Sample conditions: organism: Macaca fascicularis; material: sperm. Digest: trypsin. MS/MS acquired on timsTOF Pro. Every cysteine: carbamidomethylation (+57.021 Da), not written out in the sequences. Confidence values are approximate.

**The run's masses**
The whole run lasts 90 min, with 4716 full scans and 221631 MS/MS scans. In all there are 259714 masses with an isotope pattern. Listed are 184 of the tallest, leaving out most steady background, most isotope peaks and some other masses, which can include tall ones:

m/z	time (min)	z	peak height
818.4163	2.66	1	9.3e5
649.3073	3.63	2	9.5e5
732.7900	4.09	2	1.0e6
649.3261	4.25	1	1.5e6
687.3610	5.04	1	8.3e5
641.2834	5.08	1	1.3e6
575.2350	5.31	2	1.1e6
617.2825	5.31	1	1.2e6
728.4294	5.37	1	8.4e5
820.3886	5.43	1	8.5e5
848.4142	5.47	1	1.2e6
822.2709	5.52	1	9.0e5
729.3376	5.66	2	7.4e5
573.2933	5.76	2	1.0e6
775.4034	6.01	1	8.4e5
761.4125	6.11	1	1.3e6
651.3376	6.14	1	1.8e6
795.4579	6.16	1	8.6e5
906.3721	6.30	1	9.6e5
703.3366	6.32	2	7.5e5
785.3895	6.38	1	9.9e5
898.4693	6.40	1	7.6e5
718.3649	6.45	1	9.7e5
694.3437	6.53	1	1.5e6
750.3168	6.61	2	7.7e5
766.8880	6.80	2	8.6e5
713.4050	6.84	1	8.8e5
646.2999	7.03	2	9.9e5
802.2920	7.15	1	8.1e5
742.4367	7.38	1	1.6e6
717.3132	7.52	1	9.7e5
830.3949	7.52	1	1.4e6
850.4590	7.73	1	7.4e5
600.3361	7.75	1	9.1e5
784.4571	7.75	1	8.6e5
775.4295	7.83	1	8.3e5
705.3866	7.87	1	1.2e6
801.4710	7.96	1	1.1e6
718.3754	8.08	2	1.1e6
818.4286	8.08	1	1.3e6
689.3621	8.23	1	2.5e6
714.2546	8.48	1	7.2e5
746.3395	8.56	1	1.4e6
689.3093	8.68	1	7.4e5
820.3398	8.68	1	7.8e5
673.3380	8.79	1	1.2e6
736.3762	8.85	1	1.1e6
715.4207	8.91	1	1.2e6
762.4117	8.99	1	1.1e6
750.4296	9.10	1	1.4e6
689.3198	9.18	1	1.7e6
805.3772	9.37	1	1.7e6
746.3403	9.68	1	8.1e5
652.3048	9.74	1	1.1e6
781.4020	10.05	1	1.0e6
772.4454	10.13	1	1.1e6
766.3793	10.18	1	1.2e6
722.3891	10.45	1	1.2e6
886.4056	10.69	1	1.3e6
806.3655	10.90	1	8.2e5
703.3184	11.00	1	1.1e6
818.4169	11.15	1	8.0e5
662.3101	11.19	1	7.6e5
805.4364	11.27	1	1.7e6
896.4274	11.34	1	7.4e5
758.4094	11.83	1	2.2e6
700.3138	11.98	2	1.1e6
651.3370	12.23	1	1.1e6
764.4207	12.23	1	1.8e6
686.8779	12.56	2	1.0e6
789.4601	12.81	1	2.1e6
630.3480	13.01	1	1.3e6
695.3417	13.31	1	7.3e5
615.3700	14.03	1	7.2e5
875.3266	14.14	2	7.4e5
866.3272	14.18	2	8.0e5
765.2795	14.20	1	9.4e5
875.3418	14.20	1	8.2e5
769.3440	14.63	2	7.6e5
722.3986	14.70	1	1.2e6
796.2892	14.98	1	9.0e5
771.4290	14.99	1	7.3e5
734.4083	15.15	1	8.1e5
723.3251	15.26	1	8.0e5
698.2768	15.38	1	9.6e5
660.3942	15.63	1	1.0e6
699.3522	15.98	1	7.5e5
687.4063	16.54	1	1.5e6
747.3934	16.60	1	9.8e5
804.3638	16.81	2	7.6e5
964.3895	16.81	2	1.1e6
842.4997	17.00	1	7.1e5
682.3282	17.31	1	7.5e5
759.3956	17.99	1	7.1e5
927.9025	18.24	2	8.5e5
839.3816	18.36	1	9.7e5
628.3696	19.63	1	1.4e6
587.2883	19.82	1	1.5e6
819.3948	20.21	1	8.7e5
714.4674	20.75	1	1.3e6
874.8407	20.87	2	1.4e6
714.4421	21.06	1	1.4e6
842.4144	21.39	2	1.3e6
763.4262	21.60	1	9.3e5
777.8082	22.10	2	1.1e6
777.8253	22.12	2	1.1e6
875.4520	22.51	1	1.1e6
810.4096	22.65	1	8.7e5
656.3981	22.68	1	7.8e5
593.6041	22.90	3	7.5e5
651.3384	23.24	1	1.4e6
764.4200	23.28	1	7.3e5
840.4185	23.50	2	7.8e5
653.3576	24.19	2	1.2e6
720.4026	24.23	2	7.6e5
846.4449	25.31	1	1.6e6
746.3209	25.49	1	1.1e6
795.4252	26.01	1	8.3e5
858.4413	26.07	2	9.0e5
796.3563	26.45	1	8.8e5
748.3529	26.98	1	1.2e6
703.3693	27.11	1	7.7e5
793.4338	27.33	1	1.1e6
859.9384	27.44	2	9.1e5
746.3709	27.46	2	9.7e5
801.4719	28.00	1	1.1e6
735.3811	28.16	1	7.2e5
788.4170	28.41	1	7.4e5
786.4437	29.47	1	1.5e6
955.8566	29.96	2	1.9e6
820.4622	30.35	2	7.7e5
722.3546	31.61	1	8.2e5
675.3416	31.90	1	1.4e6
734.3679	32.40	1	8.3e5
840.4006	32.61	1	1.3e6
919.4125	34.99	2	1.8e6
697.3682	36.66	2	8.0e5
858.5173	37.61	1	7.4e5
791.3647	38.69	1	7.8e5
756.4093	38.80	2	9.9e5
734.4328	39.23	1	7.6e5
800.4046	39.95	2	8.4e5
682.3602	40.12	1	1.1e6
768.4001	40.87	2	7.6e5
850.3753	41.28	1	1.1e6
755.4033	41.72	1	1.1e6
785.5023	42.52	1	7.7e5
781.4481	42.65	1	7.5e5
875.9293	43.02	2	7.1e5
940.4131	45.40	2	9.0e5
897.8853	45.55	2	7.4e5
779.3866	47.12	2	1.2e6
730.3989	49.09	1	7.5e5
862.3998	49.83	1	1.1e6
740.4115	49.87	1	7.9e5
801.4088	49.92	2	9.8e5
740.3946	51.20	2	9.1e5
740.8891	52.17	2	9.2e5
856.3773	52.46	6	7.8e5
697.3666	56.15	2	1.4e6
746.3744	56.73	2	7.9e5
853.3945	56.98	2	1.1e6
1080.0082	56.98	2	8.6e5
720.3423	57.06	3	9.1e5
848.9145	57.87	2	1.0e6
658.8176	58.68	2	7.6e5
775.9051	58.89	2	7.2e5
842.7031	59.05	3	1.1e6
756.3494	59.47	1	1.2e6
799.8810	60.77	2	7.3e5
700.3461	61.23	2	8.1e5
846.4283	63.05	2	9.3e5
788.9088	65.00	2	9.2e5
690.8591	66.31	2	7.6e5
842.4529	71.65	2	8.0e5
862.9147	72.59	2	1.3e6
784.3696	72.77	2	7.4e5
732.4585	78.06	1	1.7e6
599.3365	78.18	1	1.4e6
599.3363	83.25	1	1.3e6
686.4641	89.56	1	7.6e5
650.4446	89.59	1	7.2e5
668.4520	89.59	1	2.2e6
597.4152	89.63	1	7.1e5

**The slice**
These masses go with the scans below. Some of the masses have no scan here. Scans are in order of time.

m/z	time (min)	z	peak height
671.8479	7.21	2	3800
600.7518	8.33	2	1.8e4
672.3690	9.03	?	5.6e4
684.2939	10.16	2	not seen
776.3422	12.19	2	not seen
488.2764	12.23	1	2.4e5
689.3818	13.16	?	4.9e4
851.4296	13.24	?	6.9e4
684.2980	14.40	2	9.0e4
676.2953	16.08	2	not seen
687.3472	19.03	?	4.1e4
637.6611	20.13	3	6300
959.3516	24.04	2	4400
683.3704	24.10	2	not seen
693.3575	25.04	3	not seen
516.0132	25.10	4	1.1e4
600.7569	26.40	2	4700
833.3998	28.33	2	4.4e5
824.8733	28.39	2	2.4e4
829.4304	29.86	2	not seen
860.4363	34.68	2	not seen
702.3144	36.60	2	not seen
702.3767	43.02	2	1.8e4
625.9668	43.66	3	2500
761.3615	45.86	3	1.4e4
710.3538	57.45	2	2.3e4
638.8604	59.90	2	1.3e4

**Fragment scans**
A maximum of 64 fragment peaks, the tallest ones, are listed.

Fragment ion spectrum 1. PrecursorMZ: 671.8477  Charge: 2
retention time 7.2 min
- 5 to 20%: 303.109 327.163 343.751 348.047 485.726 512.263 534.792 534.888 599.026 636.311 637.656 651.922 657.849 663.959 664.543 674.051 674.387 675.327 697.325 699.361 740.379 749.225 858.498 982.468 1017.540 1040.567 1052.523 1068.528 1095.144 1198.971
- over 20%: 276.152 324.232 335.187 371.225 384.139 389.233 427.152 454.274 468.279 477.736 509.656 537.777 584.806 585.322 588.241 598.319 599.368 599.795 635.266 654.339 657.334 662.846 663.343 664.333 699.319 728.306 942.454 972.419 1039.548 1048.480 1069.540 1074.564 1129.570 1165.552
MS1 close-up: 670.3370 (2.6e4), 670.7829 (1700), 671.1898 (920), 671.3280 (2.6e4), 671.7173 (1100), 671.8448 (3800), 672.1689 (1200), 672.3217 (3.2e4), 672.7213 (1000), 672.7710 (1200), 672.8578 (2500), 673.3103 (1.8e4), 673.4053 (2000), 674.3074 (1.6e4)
Call: no peptide assigned

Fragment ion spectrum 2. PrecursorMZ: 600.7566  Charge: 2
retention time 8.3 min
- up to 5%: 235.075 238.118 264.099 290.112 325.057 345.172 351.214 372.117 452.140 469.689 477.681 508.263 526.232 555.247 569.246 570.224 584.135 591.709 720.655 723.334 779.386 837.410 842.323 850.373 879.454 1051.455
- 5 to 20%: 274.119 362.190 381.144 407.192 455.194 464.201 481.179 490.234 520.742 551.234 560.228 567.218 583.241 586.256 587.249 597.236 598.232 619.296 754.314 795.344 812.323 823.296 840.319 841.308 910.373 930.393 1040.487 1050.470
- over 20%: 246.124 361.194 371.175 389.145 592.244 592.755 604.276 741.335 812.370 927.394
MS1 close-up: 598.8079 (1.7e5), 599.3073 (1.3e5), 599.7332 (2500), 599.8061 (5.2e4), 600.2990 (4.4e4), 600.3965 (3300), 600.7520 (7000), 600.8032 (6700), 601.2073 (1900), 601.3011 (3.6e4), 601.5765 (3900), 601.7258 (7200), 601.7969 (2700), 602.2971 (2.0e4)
Call: CLDAHNEWR
Confidence in the match: almost certain
Peak annotations: 927.394 (y7); 741.335 (y5); 604.276 (y4); 812.370 (y6); 389.145 (b3); 592.244 (precursor-NH3(2+)); 361.194 (y2); 246.124 (a2); 371.175 (y5(2+)); 520.742 (y8(2+)); 597.236 (b5); 464.201 (y7(2+)); 910.373 (y7-NH3); 490.234 (y3); 840.319 (b7); 587.249 (y4-NH3); 1040.487 (y8); 812.323 (a7); 795.344 (y6-NH3); 455.194 (y7-H2O(2+)); 381.144 (int(HNE)); 823.296 (b7-NH3); 274.119 (b2); 569.246 (a5)

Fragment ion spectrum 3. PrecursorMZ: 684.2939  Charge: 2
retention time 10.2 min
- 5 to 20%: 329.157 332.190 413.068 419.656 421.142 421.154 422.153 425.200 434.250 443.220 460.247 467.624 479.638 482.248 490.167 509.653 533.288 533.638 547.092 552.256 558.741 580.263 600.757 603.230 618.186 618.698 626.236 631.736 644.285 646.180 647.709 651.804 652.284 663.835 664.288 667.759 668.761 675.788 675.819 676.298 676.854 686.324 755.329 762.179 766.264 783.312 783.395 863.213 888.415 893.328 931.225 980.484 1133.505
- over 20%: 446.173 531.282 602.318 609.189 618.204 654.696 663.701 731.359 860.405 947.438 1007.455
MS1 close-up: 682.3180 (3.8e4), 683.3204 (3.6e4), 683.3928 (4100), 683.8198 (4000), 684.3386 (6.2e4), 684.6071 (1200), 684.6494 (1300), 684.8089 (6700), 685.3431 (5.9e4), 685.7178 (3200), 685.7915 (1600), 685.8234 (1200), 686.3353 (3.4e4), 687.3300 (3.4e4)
Call: M[+15.9949]SWSEEAAQNAK
Confidence in the match: almost certain
Peak annotations: 947.438 (y9); 860.405 (y8); 602.318 (y6); 731.359 (y7); 531.282 (y5); 443.220 (y4-NH3); 490.167 (b4-H2O); 460.247 (y4); 332.190 (y3); 558.741 (y10-NH3(2+)); 421.154 (b3); 1133.505 (y10); 766.264 (b6); 675.788 (precursor-NH3(2+))

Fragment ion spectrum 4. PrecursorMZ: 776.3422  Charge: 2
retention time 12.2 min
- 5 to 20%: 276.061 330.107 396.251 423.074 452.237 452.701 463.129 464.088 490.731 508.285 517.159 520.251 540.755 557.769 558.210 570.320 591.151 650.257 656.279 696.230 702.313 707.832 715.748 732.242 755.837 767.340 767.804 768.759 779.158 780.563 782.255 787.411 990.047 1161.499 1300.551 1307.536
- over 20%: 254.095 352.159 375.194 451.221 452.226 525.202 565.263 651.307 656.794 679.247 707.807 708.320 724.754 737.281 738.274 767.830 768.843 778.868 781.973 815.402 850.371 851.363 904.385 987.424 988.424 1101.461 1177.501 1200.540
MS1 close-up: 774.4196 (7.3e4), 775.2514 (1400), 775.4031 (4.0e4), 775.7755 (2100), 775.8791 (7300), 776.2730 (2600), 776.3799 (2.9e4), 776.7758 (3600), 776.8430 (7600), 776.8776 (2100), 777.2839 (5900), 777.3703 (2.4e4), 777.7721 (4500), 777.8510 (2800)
Call: HDVVNHLSCDEAR
Confidence in the match: almost certain
Peak annotations: 737.281 (y6); 767.830 (precursor-NH3(2+)); 375.194 (y3); 850.371 (y7); 1101.461 (y9); 565.263 (b5); 352.159 (b3); 815.402 (b7); 451.221 (b4); 1177.501 (b10); 987.424 (y8); 1200.540 (y10); 650.257 (y5); 767.340 (precursor-H2O(2+)); 702.313 (b6); 787.411 (a7); 707.832 (y12(2+))

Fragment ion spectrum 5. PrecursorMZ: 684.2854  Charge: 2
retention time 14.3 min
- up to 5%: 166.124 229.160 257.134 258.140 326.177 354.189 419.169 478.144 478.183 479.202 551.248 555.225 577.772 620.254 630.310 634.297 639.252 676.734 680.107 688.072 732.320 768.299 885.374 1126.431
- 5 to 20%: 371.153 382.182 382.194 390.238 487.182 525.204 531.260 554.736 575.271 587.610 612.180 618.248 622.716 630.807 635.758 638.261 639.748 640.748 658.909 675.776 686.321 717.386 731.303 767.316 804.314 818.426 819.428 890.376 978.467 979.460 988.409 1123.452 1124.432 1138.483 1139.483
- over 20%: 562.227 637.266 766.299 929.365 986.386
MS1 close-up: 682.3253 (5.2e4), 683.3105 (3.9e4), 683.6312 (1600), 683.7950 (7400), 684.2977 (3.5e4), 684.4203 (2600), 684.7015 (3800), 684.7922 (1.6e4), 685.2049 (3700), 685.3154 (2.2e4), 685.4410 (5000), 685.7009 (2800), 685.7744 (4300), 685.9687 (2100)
Call: PFHGYESACSGR
Confidence in the match: almost certain
Peak annotations: 562.227 (y10(2+)); 986.386 (y9); 929.365 (y8); 766.299 (y7); 637.266 (y6); 635.758 (y11(2+)); 675.776 (precursor-NH3(2+)); 382.182 (b3); 1123.452 (y10); 731.303 (b6); 525.204 (b9(2+)); 479.202 (y4); 354.189 (a3)

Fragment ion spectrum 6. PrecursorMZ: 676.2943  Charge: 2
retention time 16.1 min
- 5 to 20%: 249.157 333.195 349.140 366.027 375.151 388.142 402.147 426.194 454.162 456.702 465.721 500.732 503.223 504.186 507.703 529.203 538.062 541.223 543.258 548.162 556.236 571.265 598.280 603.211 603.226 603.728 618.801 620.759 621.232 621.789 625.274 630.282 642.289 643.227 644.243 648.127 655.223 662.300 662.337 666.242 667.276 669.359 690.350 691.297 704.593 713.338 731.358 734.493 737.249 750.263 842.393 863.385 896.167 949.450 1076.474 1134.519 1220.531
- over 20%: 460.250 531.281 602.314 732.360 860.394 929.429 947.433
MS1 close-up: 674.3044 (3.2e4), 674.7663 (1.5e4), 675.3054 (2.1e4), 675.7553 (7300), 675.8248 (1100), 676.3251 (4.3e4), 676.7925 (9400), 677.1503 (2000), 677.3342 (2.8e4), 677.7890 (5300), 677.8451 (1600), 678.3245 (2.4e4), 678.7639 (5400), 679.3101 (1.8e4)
Against scan 3, the neutral mass is about 16.00 Da lighter. The peaks in common include scan 3's y4, y5, y6, y7, y8 and y9. Shifted by that mass: that scan's b6 to 750.263.
Call: MSWSEEAAQNAK
Confidence in the match: almost certain
Peak annotations: 947.433 (y9); 860.394 (y8); 531.281 (y5); 602.314 (y6); 460.250 (y4); 929.429 (y9-H2O); 731.358 (y7); 1220.531 (y11); 750.263 (b6); 667.276 (precursor-H2O(2+)); 713.338 (y7-H2O); 842.393 (y8-H2O); 603.226 (b5-H2O); 621.232 (b5)

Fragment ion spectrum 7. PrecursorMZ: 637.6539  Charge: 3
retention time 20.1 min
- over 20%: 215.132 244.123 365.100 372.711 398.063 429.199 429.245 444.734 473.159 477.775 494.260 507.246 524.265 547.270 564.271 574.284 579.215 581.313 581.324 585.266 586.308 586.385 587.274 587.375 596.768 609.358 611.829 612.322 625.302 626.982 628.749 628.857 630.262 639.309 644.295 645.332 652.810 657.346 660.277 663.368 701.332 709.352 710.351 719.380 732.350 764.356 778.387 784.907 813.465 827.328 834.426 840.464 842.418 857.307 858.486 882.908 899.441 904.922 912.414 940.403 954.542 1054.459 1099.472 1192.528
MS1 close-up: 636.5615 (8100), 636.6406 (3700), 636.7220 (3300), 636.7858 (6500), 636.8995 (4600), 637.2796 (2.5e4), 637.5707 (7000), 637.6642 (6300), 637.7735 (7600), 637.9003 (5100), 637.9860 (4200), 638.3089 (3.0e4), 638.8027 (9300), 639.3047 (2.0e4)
Call: LNDGGENKEPLHILHPQ
Confidence in the match: almost certain
Peak annotations: 954.542 (y8); 842.418 (y15(2+)); 244.123 (y2); 477.775 (y8(2+)); 784.907 (y14(2+)); 663.368 (y11(2+)); 372.711 (y6(2+)); 652.810 (b12(2+)); 709.352 (b13(2+)); 719.380 (y12-NH3(2+)); 644.295 (b12-NH3(2+)); 494.260 (y4); 899.441 (y16(2+)); 834.426 (b15(2+)); 840.464 (y7-NH3); 1054.459 (b10); 429.245 (y7(2+)); 940.403 (b9-NH3)

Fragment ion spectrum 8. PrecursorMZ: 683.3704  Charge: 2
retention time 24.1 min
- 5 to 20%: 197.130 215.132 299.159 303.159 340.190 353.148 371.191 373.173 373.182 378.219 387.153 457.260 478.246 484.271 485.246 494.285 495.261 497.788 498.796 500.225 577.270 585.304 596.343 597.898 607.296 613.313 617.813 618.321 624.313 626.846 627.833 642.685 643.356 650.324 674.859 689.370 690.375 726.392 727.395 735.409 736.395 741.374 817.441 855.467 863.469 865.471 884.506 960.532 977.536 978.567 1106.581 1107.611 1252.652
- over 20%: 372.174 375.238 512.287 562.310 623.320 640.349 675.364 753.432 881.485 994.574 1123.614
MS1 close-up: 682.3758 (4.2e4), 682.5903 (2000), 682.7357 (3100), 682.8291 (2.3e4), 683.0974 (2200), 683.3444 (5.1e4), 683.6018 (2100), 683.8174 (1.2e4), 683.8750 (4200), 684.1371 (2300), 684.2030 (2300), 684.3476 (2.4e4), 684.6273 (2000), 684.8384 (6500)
Call: LEELQLQHSLR
Confidence in the match: almost certain
Peak annotations: 753.432 (y6); 512.287 (y4); 881.485 (y7); 562.310 (y9(2+)); 372.174 (b3); 1123.614 (y9); 640.349 (y5); 994.574 (y8); 375.238 (y3); 623.320 (y5-NH3); 618.321 (y10-NH3(2+)); 495.261 (y4-NH3); 1252.652 (y10); 977.536 (y8-NH3); 371.191 (int(ELQ)); 863.469 (y7-H2O); 736.395 (y6-NH3); 735.409 (y6-H2O); 484.271 (int(ELQL)); 494.285 (y4-H2O); 497.788 (y8(2+)); 674.859 (precursor-NH3(2+)); 613.313 (b5); 1106.581 (y9-NH3); 726.392 (b6)

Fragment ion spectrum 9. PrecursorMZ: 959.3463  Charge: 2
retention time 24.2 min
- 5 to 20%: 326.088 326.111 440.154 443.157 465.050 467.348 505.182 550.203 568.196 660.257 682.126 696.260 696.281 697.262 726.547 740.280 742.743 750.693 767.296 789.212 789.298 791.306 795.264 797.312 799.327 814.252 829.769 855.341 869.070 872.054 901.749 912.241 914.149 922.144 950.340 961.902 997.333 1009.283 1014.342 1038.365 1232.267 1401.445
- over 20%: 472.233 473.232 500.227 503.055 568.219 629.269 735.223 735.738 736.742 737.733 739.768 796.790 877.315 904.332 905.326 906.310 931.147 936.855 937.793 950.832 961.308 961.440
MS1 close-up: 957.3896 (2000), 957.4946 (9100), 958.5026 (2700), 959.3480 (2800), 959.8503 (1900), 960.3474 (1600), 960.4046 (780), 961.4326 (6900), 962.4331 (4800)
Call: LEAGEECDCGTQQNCF
Confidence in the match: almost certain
Peak annotations: 500.227 (b5); 568.219 (y4); 904.332 (b8); 950.832 (precursor-NH3(2+)); 472.233 (a5); 629.269 (b6); 950.340 (precursor-H2O(2+)); 1401.445 (y11-NH3); 550.203 (y4-H2O); 789.298 (b7); 440.154 (y3); 696.260 (y5); 326.111 (y2); 997.333 (y8-NH3); 797.312 (y6)

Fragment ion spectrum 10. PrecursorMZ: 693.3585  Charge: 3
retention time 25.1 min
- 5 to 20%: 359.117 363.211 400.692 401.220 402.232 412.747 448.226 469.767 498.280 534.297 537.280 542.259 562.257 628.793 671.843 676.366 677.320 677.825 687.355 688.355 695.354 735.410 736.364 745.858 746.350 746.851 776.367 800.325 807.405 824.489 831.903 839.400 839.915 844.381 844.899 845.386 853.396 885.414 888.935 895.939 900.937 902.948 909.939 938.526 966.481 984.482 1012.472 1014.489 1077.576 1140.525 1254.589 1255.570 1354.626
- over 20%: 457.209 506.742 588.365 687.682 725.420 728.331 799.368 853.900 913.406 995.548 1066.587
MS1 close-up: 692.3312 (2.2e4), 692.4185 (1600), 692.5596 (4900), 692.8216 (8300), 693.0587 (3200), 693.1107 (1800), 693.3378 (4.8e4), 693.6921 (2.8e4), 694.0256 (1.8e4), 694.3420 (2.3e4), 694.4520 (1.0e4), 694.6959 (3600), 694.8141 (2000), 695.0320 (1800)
Call: IMRPDDANVAGNVHGGTILK
Confidence in the match: almost certain
Peak annotations: 913.406 (b8); 725.420 (y7); 799.368 (b7); 588.365 (y6); 1066.587 (y11); 457.209 (b8(2+)); 687.682 (precursor-NH3(3+)); 995.548 (y10); 728.331 (b6); 506.742 (b9(2+)); 853.900 (b17(2+)+i); 498.280 (b4); 853.396 (b17(2+)); 966.481 (b19(2+)); 909.939 (b18(2+)); 1012.472 (b9); 938.526 (y9); 469.767 (y9(2+)); 900.937 (b18-H2O(2+)); 542.259 (b10(2+)); 824.489 (y8); 984.482 (a9); 562.257 (b11-NH3(2+)); 745.858 (b14(2+)); 412.747 (y8(2+)); 677.825 (b13(2+)+i); 885.414 (a8); 677.320 (b13(2+)); 363.211 (y7(2+)); 687.355 (precursor-H2O(3+)); 1140.525 (b11); 844.381 (b17-H2O(2+))

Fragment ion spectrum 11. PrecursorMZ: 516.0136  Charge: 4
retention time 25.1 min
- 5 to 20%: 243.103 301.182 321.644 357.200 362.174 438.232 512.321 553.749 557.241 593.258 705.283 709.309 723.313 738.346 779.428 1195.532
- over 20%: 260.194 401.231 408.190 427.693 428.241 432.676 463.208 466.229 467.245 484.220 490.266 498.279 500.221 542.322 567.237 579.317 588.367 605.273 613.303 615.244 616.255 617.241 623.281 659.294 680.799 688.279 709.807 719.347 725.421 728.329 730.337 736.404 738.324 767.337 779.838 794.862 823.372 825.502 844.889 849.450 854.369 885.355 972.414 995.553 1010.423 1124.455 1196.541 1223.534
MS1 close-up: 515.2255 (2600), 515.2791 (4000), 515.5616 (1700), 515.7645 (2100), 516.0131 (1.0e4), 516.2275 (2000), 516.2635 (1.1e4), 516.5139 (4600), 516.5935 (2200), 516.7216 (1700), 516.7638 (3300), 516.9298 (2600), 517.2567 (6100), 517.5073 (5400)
Call: IMRPDDAN[-17.0265]VAGNVHGGTILK
Confidence in the match: less likely
Peak annotations: 725.421 (y7); 728.329 (b6); 588.367 (y6); 260.194 (y2); 500.221 (int(MRPD)); 401.231 (b3); 613.303 (b5); 498.279 (b4); 995.553 (y10); 844.889 (b17(2+)); 553.749 (b11-NH3(2+))

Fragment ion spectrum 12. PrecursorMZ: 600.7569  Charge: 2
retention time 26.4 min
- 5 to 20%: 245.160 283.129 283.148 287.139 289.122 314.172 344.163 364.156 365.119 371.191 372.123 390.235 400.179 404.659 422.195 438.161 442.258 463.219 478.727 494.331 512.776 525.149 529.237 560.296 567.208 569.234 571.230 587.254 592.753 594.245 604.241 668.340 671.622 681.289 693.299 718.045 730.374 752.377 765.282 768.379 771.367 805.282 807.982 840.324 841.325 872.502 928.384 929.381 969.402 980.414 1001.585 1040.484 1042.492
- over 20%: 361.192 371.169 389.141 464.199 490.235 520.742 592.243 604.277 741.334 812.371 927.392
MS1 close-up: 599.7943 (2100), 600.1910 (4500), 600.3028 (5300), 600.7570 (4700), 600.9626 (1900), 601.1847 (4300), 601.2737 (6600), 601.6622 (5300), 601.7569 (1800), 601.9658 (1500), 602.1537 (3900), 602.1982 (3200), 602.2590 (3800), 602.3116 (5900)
Same precursor as scan 2, but 18 min later. The peaks in common include scan 2's y4, y5, y5(2+), y6, y7, y7(2+), y8 and y8(2+).
Call: CLDAHNEWR
Confidence in the match: almost certain
Peak annotations: 927.392 (y7); 812.371 (y6); 604.277 (y4); 741.334 (y5); 361.192 (y2); 520.742 (y8(2+)); 371.169 (y5(2+)); 389.141 (b3); 490.235 (y3); 592.243 (precursor-NH3(2+)); 464.199 (y7(2+)); 344.163 (y2-NH3); 587.254 (y4-NH3); 840.324 (b7); 1040.484 (y8)

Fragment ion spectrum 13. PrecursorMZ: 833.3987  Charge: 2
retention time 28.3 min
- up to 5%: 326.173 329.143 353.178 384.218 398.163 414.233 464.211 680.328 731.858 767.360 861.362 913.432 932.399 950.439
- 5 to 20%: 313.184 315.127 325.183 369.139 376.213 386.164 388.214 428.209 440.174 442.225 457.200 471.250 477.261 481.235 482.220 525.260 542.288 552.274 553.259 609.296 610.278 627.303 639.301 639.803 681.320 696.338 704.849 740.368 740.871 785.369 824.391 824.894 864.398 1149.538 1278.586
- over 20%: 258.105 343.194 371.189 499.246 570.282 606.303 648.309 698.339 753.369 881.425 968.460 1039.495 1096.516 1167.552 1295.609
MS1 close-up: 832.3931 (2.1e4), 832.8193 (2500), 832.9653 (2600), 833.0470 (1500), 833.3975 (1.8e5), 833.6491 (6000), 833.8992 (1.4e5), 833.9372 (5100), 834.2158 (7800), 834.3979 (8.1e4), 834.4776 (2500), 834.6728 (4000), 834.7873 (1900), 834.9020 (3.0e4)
Call: ADALQAGASQFETSAAK
Confidence in the match: almost certain
Peak annotations: 1096.516 (y11); 1167.552 (y12); 968.460 (y9); 499.246 (b5); 570.282 (b6); 371.189 (b4); 753.369 (y7); 1295.609 (y13); 648.309 (y13(2+)); 1039.495 (y10); 258.105 (b3); 698.339 (b8); 606.303 (y6); 343.194 (a4); 881.425 (y8); 477.261 (y5); 627.303 (b7); 639.803 (y13-H2O(2+)+i); 639.301 (y13-H2O(2+)); 704.849 (y14(2+)); 824.894 (precursor-NH3(2+)); 376.213 (y4); 542.288 (a6); 785.369 (b9); 482.220 (b5-NH3); 481.235 (b5-H2O); 1278.586 (y13-NH3); 824.391 (precursor-H2O(2+)); 471.250 (a5); 313.184 (int(ALQ)); 681.320 (b8-NH3); 428.209 (int(DALQ)); 553.259 (b6-NH3); 610.278 (b7-NH3); 740.871 (y15(2+)+i); 864.398 (y8-NH3); 1149.538 (y12-H2O); 696.338 (y14-NH3(2+)); 552.274 (b6-H2O); 609.296 (b7-H2O); 740.368 (y15(2+)); 384.218 (int(ALQA)); 913.432 (b10); 731.858 (y15-NH3(2+)); 950.439 (y9-H2O); 353.178 (b4-H2O); 767.360 (b9-H2O); 680.328 (b8-H2O)

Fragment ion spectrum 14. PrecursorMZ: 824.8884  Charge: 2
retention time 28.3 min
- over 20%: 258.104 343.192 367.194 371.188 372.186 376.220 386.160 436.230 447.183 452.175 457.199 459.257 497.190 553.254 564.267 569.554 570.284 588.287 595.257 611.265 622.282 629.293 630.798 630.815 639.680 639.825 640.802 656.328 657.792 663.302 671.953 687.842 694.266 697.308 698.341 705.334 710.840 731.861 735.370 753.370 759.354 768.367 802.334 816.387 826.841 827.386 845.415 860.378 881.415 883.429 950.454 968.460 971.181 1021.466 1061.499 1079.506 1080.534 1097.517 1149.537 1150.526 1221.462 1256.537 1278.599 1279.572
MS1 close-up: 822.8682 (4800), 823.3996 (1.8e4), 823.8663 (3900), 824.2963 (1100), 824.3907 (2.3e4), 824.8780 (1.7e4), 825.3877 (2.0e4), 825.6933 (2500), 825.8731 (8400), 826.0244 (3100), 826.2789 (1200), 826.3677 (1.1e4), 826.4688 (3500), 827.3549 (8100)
Call: none found

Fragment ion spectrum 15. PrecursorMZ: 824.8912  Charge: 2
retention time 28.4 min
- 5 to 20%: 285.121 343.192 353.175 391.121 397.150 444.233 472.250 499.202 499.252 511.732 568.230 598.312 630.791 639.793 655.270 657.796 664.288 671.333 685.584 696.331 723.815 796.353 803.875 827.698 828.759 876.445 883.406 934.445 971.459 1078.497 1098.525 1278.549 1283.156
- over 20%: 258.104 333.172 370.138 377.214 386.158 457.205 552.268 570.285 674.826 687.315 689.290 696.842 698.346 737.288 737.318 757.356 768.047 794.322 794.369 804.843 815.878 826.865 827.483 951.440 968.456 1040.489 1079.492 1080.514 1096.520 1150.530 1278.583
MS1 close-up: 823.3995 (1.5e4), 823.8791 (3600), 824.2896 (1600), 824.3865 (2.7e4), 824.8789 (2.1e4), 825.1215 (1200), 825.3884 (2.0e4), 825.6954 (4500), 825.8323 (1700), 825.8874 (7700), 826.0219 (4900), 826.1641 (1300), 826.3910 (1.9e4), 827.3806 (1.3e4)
Call: ADALQAGASQ[-17.0265]FETSAAK
Confidence in the match: less likely
Peak annotations: 1278.583 (y13); 951.440 (y9); 1079.492 (y11); 570.285 (b6); 1150.530 (y12); 815.878 (precursor-H2O(2+)); 698.346 (b8); 552.268 (b6-H2O); 258.104 (b3); 353.175 (b4-H2O); 630.791 (y13-H2O(2+)); 499.252 (b5); 696.331 (y14(2+)); 639.793 (y13(2+)); 511.732 (y10(2+))

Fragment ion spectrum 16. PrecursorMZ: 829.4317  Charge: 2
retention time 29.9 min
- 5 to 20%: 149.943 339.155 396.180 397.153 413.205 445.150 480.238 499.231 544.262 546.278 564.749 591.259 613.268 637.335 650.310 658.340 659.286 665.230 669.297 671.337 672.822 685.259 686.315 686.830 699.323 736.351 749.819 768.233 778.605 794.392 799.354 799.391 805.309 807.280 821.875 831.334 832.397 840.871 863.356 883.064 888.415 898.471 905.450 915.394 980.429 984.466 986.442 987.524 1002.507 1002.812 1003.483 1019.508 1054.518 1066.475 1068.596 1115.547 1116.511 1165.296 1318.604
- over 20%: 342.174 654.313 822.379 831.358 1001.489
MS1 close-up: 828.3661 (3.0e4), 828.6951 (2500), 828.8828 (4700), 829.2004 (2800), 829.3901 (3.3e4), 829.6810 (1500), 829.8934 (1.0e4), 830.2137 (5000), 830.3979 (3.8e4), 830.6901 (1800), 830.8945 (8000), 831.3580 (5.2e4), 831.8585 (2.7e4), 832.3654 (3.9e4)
Call: PGAVQHGLVQPGVDQR
Confidence in the match: about even
Peak annotations: 654.313 (y6-NH3); 799.391 (y7); 658.340 (y12-H2O(2+)); 671.337 (y6); 987.524 (b10); 898.471 (y8); 1068.596 (y10)

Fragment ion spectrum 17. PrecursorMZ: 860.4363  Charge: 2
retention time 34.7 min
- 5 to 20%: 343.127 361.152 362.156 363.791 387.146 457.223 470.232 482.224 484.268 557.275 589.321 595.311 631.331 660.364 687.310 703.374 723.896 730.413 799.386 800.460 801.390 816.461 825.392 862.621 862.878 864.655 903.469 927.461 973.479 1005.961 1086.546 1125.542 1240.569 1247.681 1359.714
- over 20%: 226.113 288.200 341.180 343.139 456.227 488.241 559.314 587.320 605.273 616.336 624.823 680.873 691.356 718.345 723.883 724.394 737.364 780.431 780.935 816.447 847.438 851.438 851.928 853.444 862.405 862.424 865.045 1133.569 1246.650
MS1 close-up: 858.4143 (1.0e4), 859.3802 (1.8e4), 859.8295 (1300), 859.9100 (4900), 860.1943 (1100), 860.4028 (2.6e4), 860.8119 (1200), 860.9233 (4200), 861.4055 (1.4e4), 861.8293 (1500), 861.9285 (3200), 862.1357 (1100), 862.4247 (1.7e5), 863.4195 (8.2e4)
Call: CISLLTESSLKPTDR
Confidence in the match: almost certain
Peak annotations: 488.241 (y4); 851.928 (precursor-NH3(2+)); 587.320 (b5); 851.438 (precursor-H2O(2+)); 1246.650 (y11); 1133.569 (y10); 456.227 (b4-H2O); 616.336 (y5); 780.935 (y14(2+)+i); 780.431 (y14(2+)); 343.139 (b3-H2O); 799.386 (b7-H2O); 1359.714 (y12); 723.896 (y13(2+)); 816.461 (y7); 903.469 (y8); 470.232 (y4-H2O); 361.152 (b3); 1086.546 (b10-H2O)

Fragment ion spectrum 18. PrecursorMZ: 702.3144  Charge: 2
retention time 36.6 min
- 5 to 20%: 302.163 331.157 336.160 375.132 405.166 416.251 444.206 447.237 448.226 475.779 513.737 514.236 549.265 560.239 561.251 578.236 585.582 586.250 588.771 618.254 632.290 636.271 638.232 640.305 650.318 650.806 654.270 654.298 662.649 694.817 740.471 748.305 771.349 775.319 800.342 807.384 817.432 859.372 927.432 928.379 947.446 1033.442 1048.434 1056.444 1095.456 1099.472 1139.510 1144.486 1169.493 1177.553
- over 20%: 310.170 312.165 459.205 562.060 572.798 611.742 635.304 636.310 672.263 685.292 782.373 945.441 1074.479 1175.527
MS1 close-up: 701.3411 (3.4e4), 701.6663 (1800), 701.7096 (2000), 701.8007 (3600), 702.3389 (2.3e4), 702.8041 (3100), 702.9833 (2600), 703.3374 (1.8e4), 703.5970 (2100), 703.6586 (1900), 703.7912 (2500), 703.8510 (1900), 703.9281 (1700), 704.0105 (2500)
Call: DLTEYFSTHYK
Confidence in the match: highly likely
Peak annotations: 782.373 (y6); 945.441 (y7); 636.310 (y10-NH3(2+)); 1175.527 (y9); 310.170 (y2); 459.205 (b4); 1074.479 (y8); 635.304 (y5); 447.237 (y3); 927.432 (y7-H2O); 302.163 (a3)

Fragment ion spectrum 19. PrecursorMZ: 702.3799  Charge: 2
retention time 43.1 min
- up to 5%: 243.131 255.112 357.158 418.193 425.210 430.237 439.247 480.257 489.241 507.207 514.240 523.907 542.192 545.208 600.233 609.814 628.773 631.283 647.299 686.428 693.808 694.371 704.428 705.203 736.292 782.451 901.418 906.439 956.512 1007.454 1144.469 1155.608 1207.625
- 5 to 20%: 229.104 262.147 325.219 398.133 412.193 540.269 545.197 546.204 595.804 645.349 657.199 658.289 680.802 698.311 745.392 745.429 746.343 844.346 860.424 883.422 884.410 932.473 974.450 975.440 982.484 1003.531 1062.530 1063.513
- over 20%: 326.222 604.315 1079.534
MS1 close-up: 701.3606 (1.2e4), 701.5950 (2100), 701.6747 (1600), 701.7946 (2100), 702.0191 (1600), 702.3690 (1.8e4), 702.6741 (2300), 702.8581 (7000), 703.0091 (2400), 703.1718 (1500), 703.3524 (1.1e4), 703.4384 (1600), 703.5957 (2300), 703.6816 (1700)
Call: PVKPVNFVSSSSR
Confidence in the match: almost certain
Peak annotations: 1079.534 (y10); 604.315 (y11(2+)); 595.804 (y11-NH3(2+)); 883.422 (y8); 262.147 (y2); 325.219 (b3); 540.269 (y10(2+)); 982.484 (y9); 1207.625 (y11); 782.451 (b7)

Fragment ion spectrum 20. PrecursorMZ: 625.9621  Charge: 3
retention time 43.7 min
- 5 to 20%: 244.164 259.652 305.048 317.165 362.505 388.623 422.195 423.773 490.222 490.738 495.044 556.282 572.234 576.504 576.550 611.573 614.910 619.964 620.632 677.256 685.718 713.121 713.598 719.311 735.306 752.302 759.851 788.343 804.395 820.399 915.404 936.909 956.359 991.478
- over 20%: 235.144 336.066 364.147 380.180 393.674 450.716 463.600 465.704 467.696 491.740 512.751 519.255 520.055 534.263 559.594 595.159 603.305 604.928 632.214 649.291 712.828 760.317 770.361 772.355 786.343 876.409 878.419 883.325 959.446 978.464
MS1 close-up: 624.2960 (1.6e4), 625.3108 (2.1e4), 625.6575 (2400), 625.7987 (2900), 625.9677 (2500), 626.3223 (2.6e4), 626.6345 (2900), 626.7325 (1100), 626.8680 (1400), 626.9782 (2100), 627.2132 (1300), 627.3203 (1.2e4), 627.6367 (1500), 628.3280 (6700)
Call: RETFN[+0.9840]HLTSWLEDAR
Confidence in the match: more likely than not
Peak annotations: 876.409 (y7); 649.291 (b5); 393.674 (b6(2+)); 786.343 (b6); 959.446 (y8-H2O); 603.305 (y5); 534.263 (b4); 491.740 (b8-H2O(2+)); 772.355 (y6-NH3); 364.147 (int(TFN[+0.9840])); 490.222 (y4); 619.964 (precursor-H2O(3+))

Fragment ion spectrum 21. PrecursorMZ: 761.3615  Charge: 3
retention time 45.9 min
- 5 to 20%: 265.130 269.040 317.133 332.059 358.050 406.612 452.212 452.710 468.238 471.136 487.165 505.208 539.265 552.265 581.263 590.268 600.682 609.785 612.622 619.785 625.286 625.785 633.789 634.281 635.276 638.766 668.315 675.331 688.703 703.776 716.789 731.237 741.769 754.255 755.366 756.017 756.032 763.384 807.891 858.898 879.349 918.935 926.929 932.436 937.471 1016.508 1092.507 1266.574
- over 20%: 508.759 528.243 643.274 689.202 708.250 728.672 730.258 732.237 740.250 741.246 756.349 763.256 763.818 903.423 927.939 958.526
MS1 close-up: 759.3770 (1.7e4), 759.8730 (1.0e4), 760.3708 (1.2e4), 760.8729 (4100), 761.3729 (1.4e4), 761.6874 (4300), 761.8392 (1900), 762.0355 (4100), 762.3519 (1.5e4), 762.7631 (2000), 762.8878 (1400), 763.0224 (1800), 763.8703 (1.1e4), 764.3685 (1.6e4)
Call: VCGIHTGPLEDSLFLDHSER
Confidence in the match: almost certain
Peak annotations: 643.274 (y5); 903.423 (y7); 756.349 (y6); 528.243 (y4); 508.759 (y8(2+)); 590.268 (b11(2+)); 633.789 (b12(2+)); 452.710 (y7(2+)+i); 807.891 (y14(2+)); 452.212 (y7(2+)); 581.263 (b11-H2O(2+)); 668.315 (b6); 1266.574 (b12); 755.366 (precursor-H2O(3+)); 1016.508 (y8); 609.785 (y10(2+)); 926.929 (y16(2+)); 552.265 (y9(2+)); 317.133 (b3); 468.238 (b9(2+))

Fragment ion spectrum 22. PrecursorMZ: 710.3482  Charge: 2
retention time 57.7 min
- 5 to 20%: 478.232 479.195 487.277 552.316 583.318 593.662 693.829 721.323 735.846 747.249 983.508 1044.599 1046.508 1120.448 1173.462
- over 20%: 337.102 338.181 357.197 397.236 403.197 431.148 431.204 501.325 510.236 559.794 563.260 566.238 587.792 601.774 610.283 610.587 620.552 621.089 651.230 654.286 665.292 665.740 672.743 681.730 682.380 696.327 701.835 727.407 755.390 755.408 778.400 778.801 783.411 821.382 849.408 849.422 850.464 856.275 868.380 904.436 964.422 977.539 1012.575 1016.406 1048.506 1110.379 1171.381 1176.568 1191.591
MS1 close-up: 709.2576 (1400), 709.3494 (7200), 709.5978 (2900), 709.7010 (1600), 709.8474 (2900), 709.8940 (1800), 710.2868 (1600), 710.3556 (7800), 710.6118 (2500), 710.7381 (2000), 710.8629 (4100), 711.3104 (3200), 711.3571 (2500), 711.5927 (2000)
Call: TQAAAQALVSSGCR
Confidence in the match: about even
Peak annotations: 665.292 (y6); 701.835 (precursor-NH3(2+)); 755.408 (b8); 566.238 (y5); 1048.506 (y10); 727.407 (a8); 778.400 (y7); 849.422 (y8); 479.195 (y4)

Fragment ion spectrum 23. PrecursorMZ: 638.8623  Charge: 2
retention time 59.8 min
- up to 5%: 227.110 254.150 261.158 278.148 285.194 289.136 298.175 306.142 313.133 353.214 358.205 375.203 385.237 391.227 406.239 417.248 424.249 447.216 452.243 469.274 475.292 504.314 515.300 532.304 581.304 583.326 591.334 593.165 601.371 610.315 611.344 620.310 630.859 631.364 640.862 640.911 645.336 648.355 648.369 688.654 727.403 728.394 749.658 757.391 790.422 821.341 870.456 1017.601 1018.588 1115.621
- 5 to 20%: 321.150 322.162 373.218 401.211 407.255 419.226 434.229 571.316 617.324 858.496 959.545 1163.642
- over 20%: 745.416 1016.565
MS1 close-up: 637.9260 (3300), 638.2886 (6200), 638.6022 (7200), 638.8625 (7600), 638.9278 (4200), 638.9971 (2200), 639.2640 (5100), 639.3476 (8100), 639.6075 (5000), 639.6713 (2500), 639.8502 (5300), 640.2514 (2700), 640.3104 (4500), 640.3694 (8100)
Call: IFGTIPGPSIFK
Confidence in the match: almost certain
Peak annotations: 745.416 (y7); 1016.565 (y10); 401.211 (b4-H2O); 959.545 (y9); 858.496 (y8); 1163.642 (y11); 373.218 (y7(2+)); 419.226 (b4); 407.255 (y3); 870.456 (b9); 306.142 (int(FGT)); 504.314 (a5); 391.227 (a4); 591.334 (y5); 648.369 (y6); 727.403 (y7-H2O); 532.304 (b5); 728.394 (y7-NH3); 452.243 (int(PGPSI)); 611.344 (b6-H2O); 298.175 (int(PSI)); 261.158 (b2)

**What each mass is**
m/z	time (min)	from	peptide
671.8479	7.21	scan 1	unknown
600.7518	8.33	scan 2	CLDAHNEWR
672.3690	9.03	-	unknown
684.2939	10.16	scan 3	M[+15.9949]SWSEEAAQNAK
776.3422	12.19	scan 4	HDVVNHLSCDEAR
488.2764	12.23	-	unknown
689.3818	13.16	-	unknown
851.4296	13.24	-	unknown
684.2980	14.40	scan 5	PFHGYESACSGR
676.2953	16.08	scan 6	MSWSEEAAQNAK
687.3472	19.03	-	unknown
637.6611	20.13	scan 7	LNDGGENKEPLHILHPQ
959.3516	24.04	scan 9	LEAGEECDCGTQQNCF
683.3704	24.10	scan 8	LEELQLQHSLR
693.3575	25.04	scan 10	IMRPDDANVAGNVHGGTILK
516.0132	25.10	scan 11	IMRPDDAN[-17.0265]VAGNVHGGTILK (only a guess)
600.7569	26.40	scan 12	CLDAHNEWR
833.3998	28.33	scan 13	ADALQAGASQFETSAAK
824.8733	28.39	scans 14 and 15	ADALQAGASQ[-17.0265]FETSAAK (only a guess)
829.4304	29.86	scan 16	PGAVQHGLVQPGVDQR (uncertain)
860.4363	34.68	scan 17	CISLLTESSLKPTDR
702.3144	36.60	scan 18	DLTEYFSTHYK
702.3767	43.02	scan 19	PVKPVNFVSSSSR
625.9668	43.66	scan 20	RETFN[+0.9840]HLTSWLEDAR (uncertain)
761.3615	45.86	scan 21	VCGIHTGPLEDSLFLDHSER
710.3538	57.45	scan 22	TQAAAQALVSSGCR (only a guess)
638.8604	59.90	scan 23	IFGTIPGPSIFK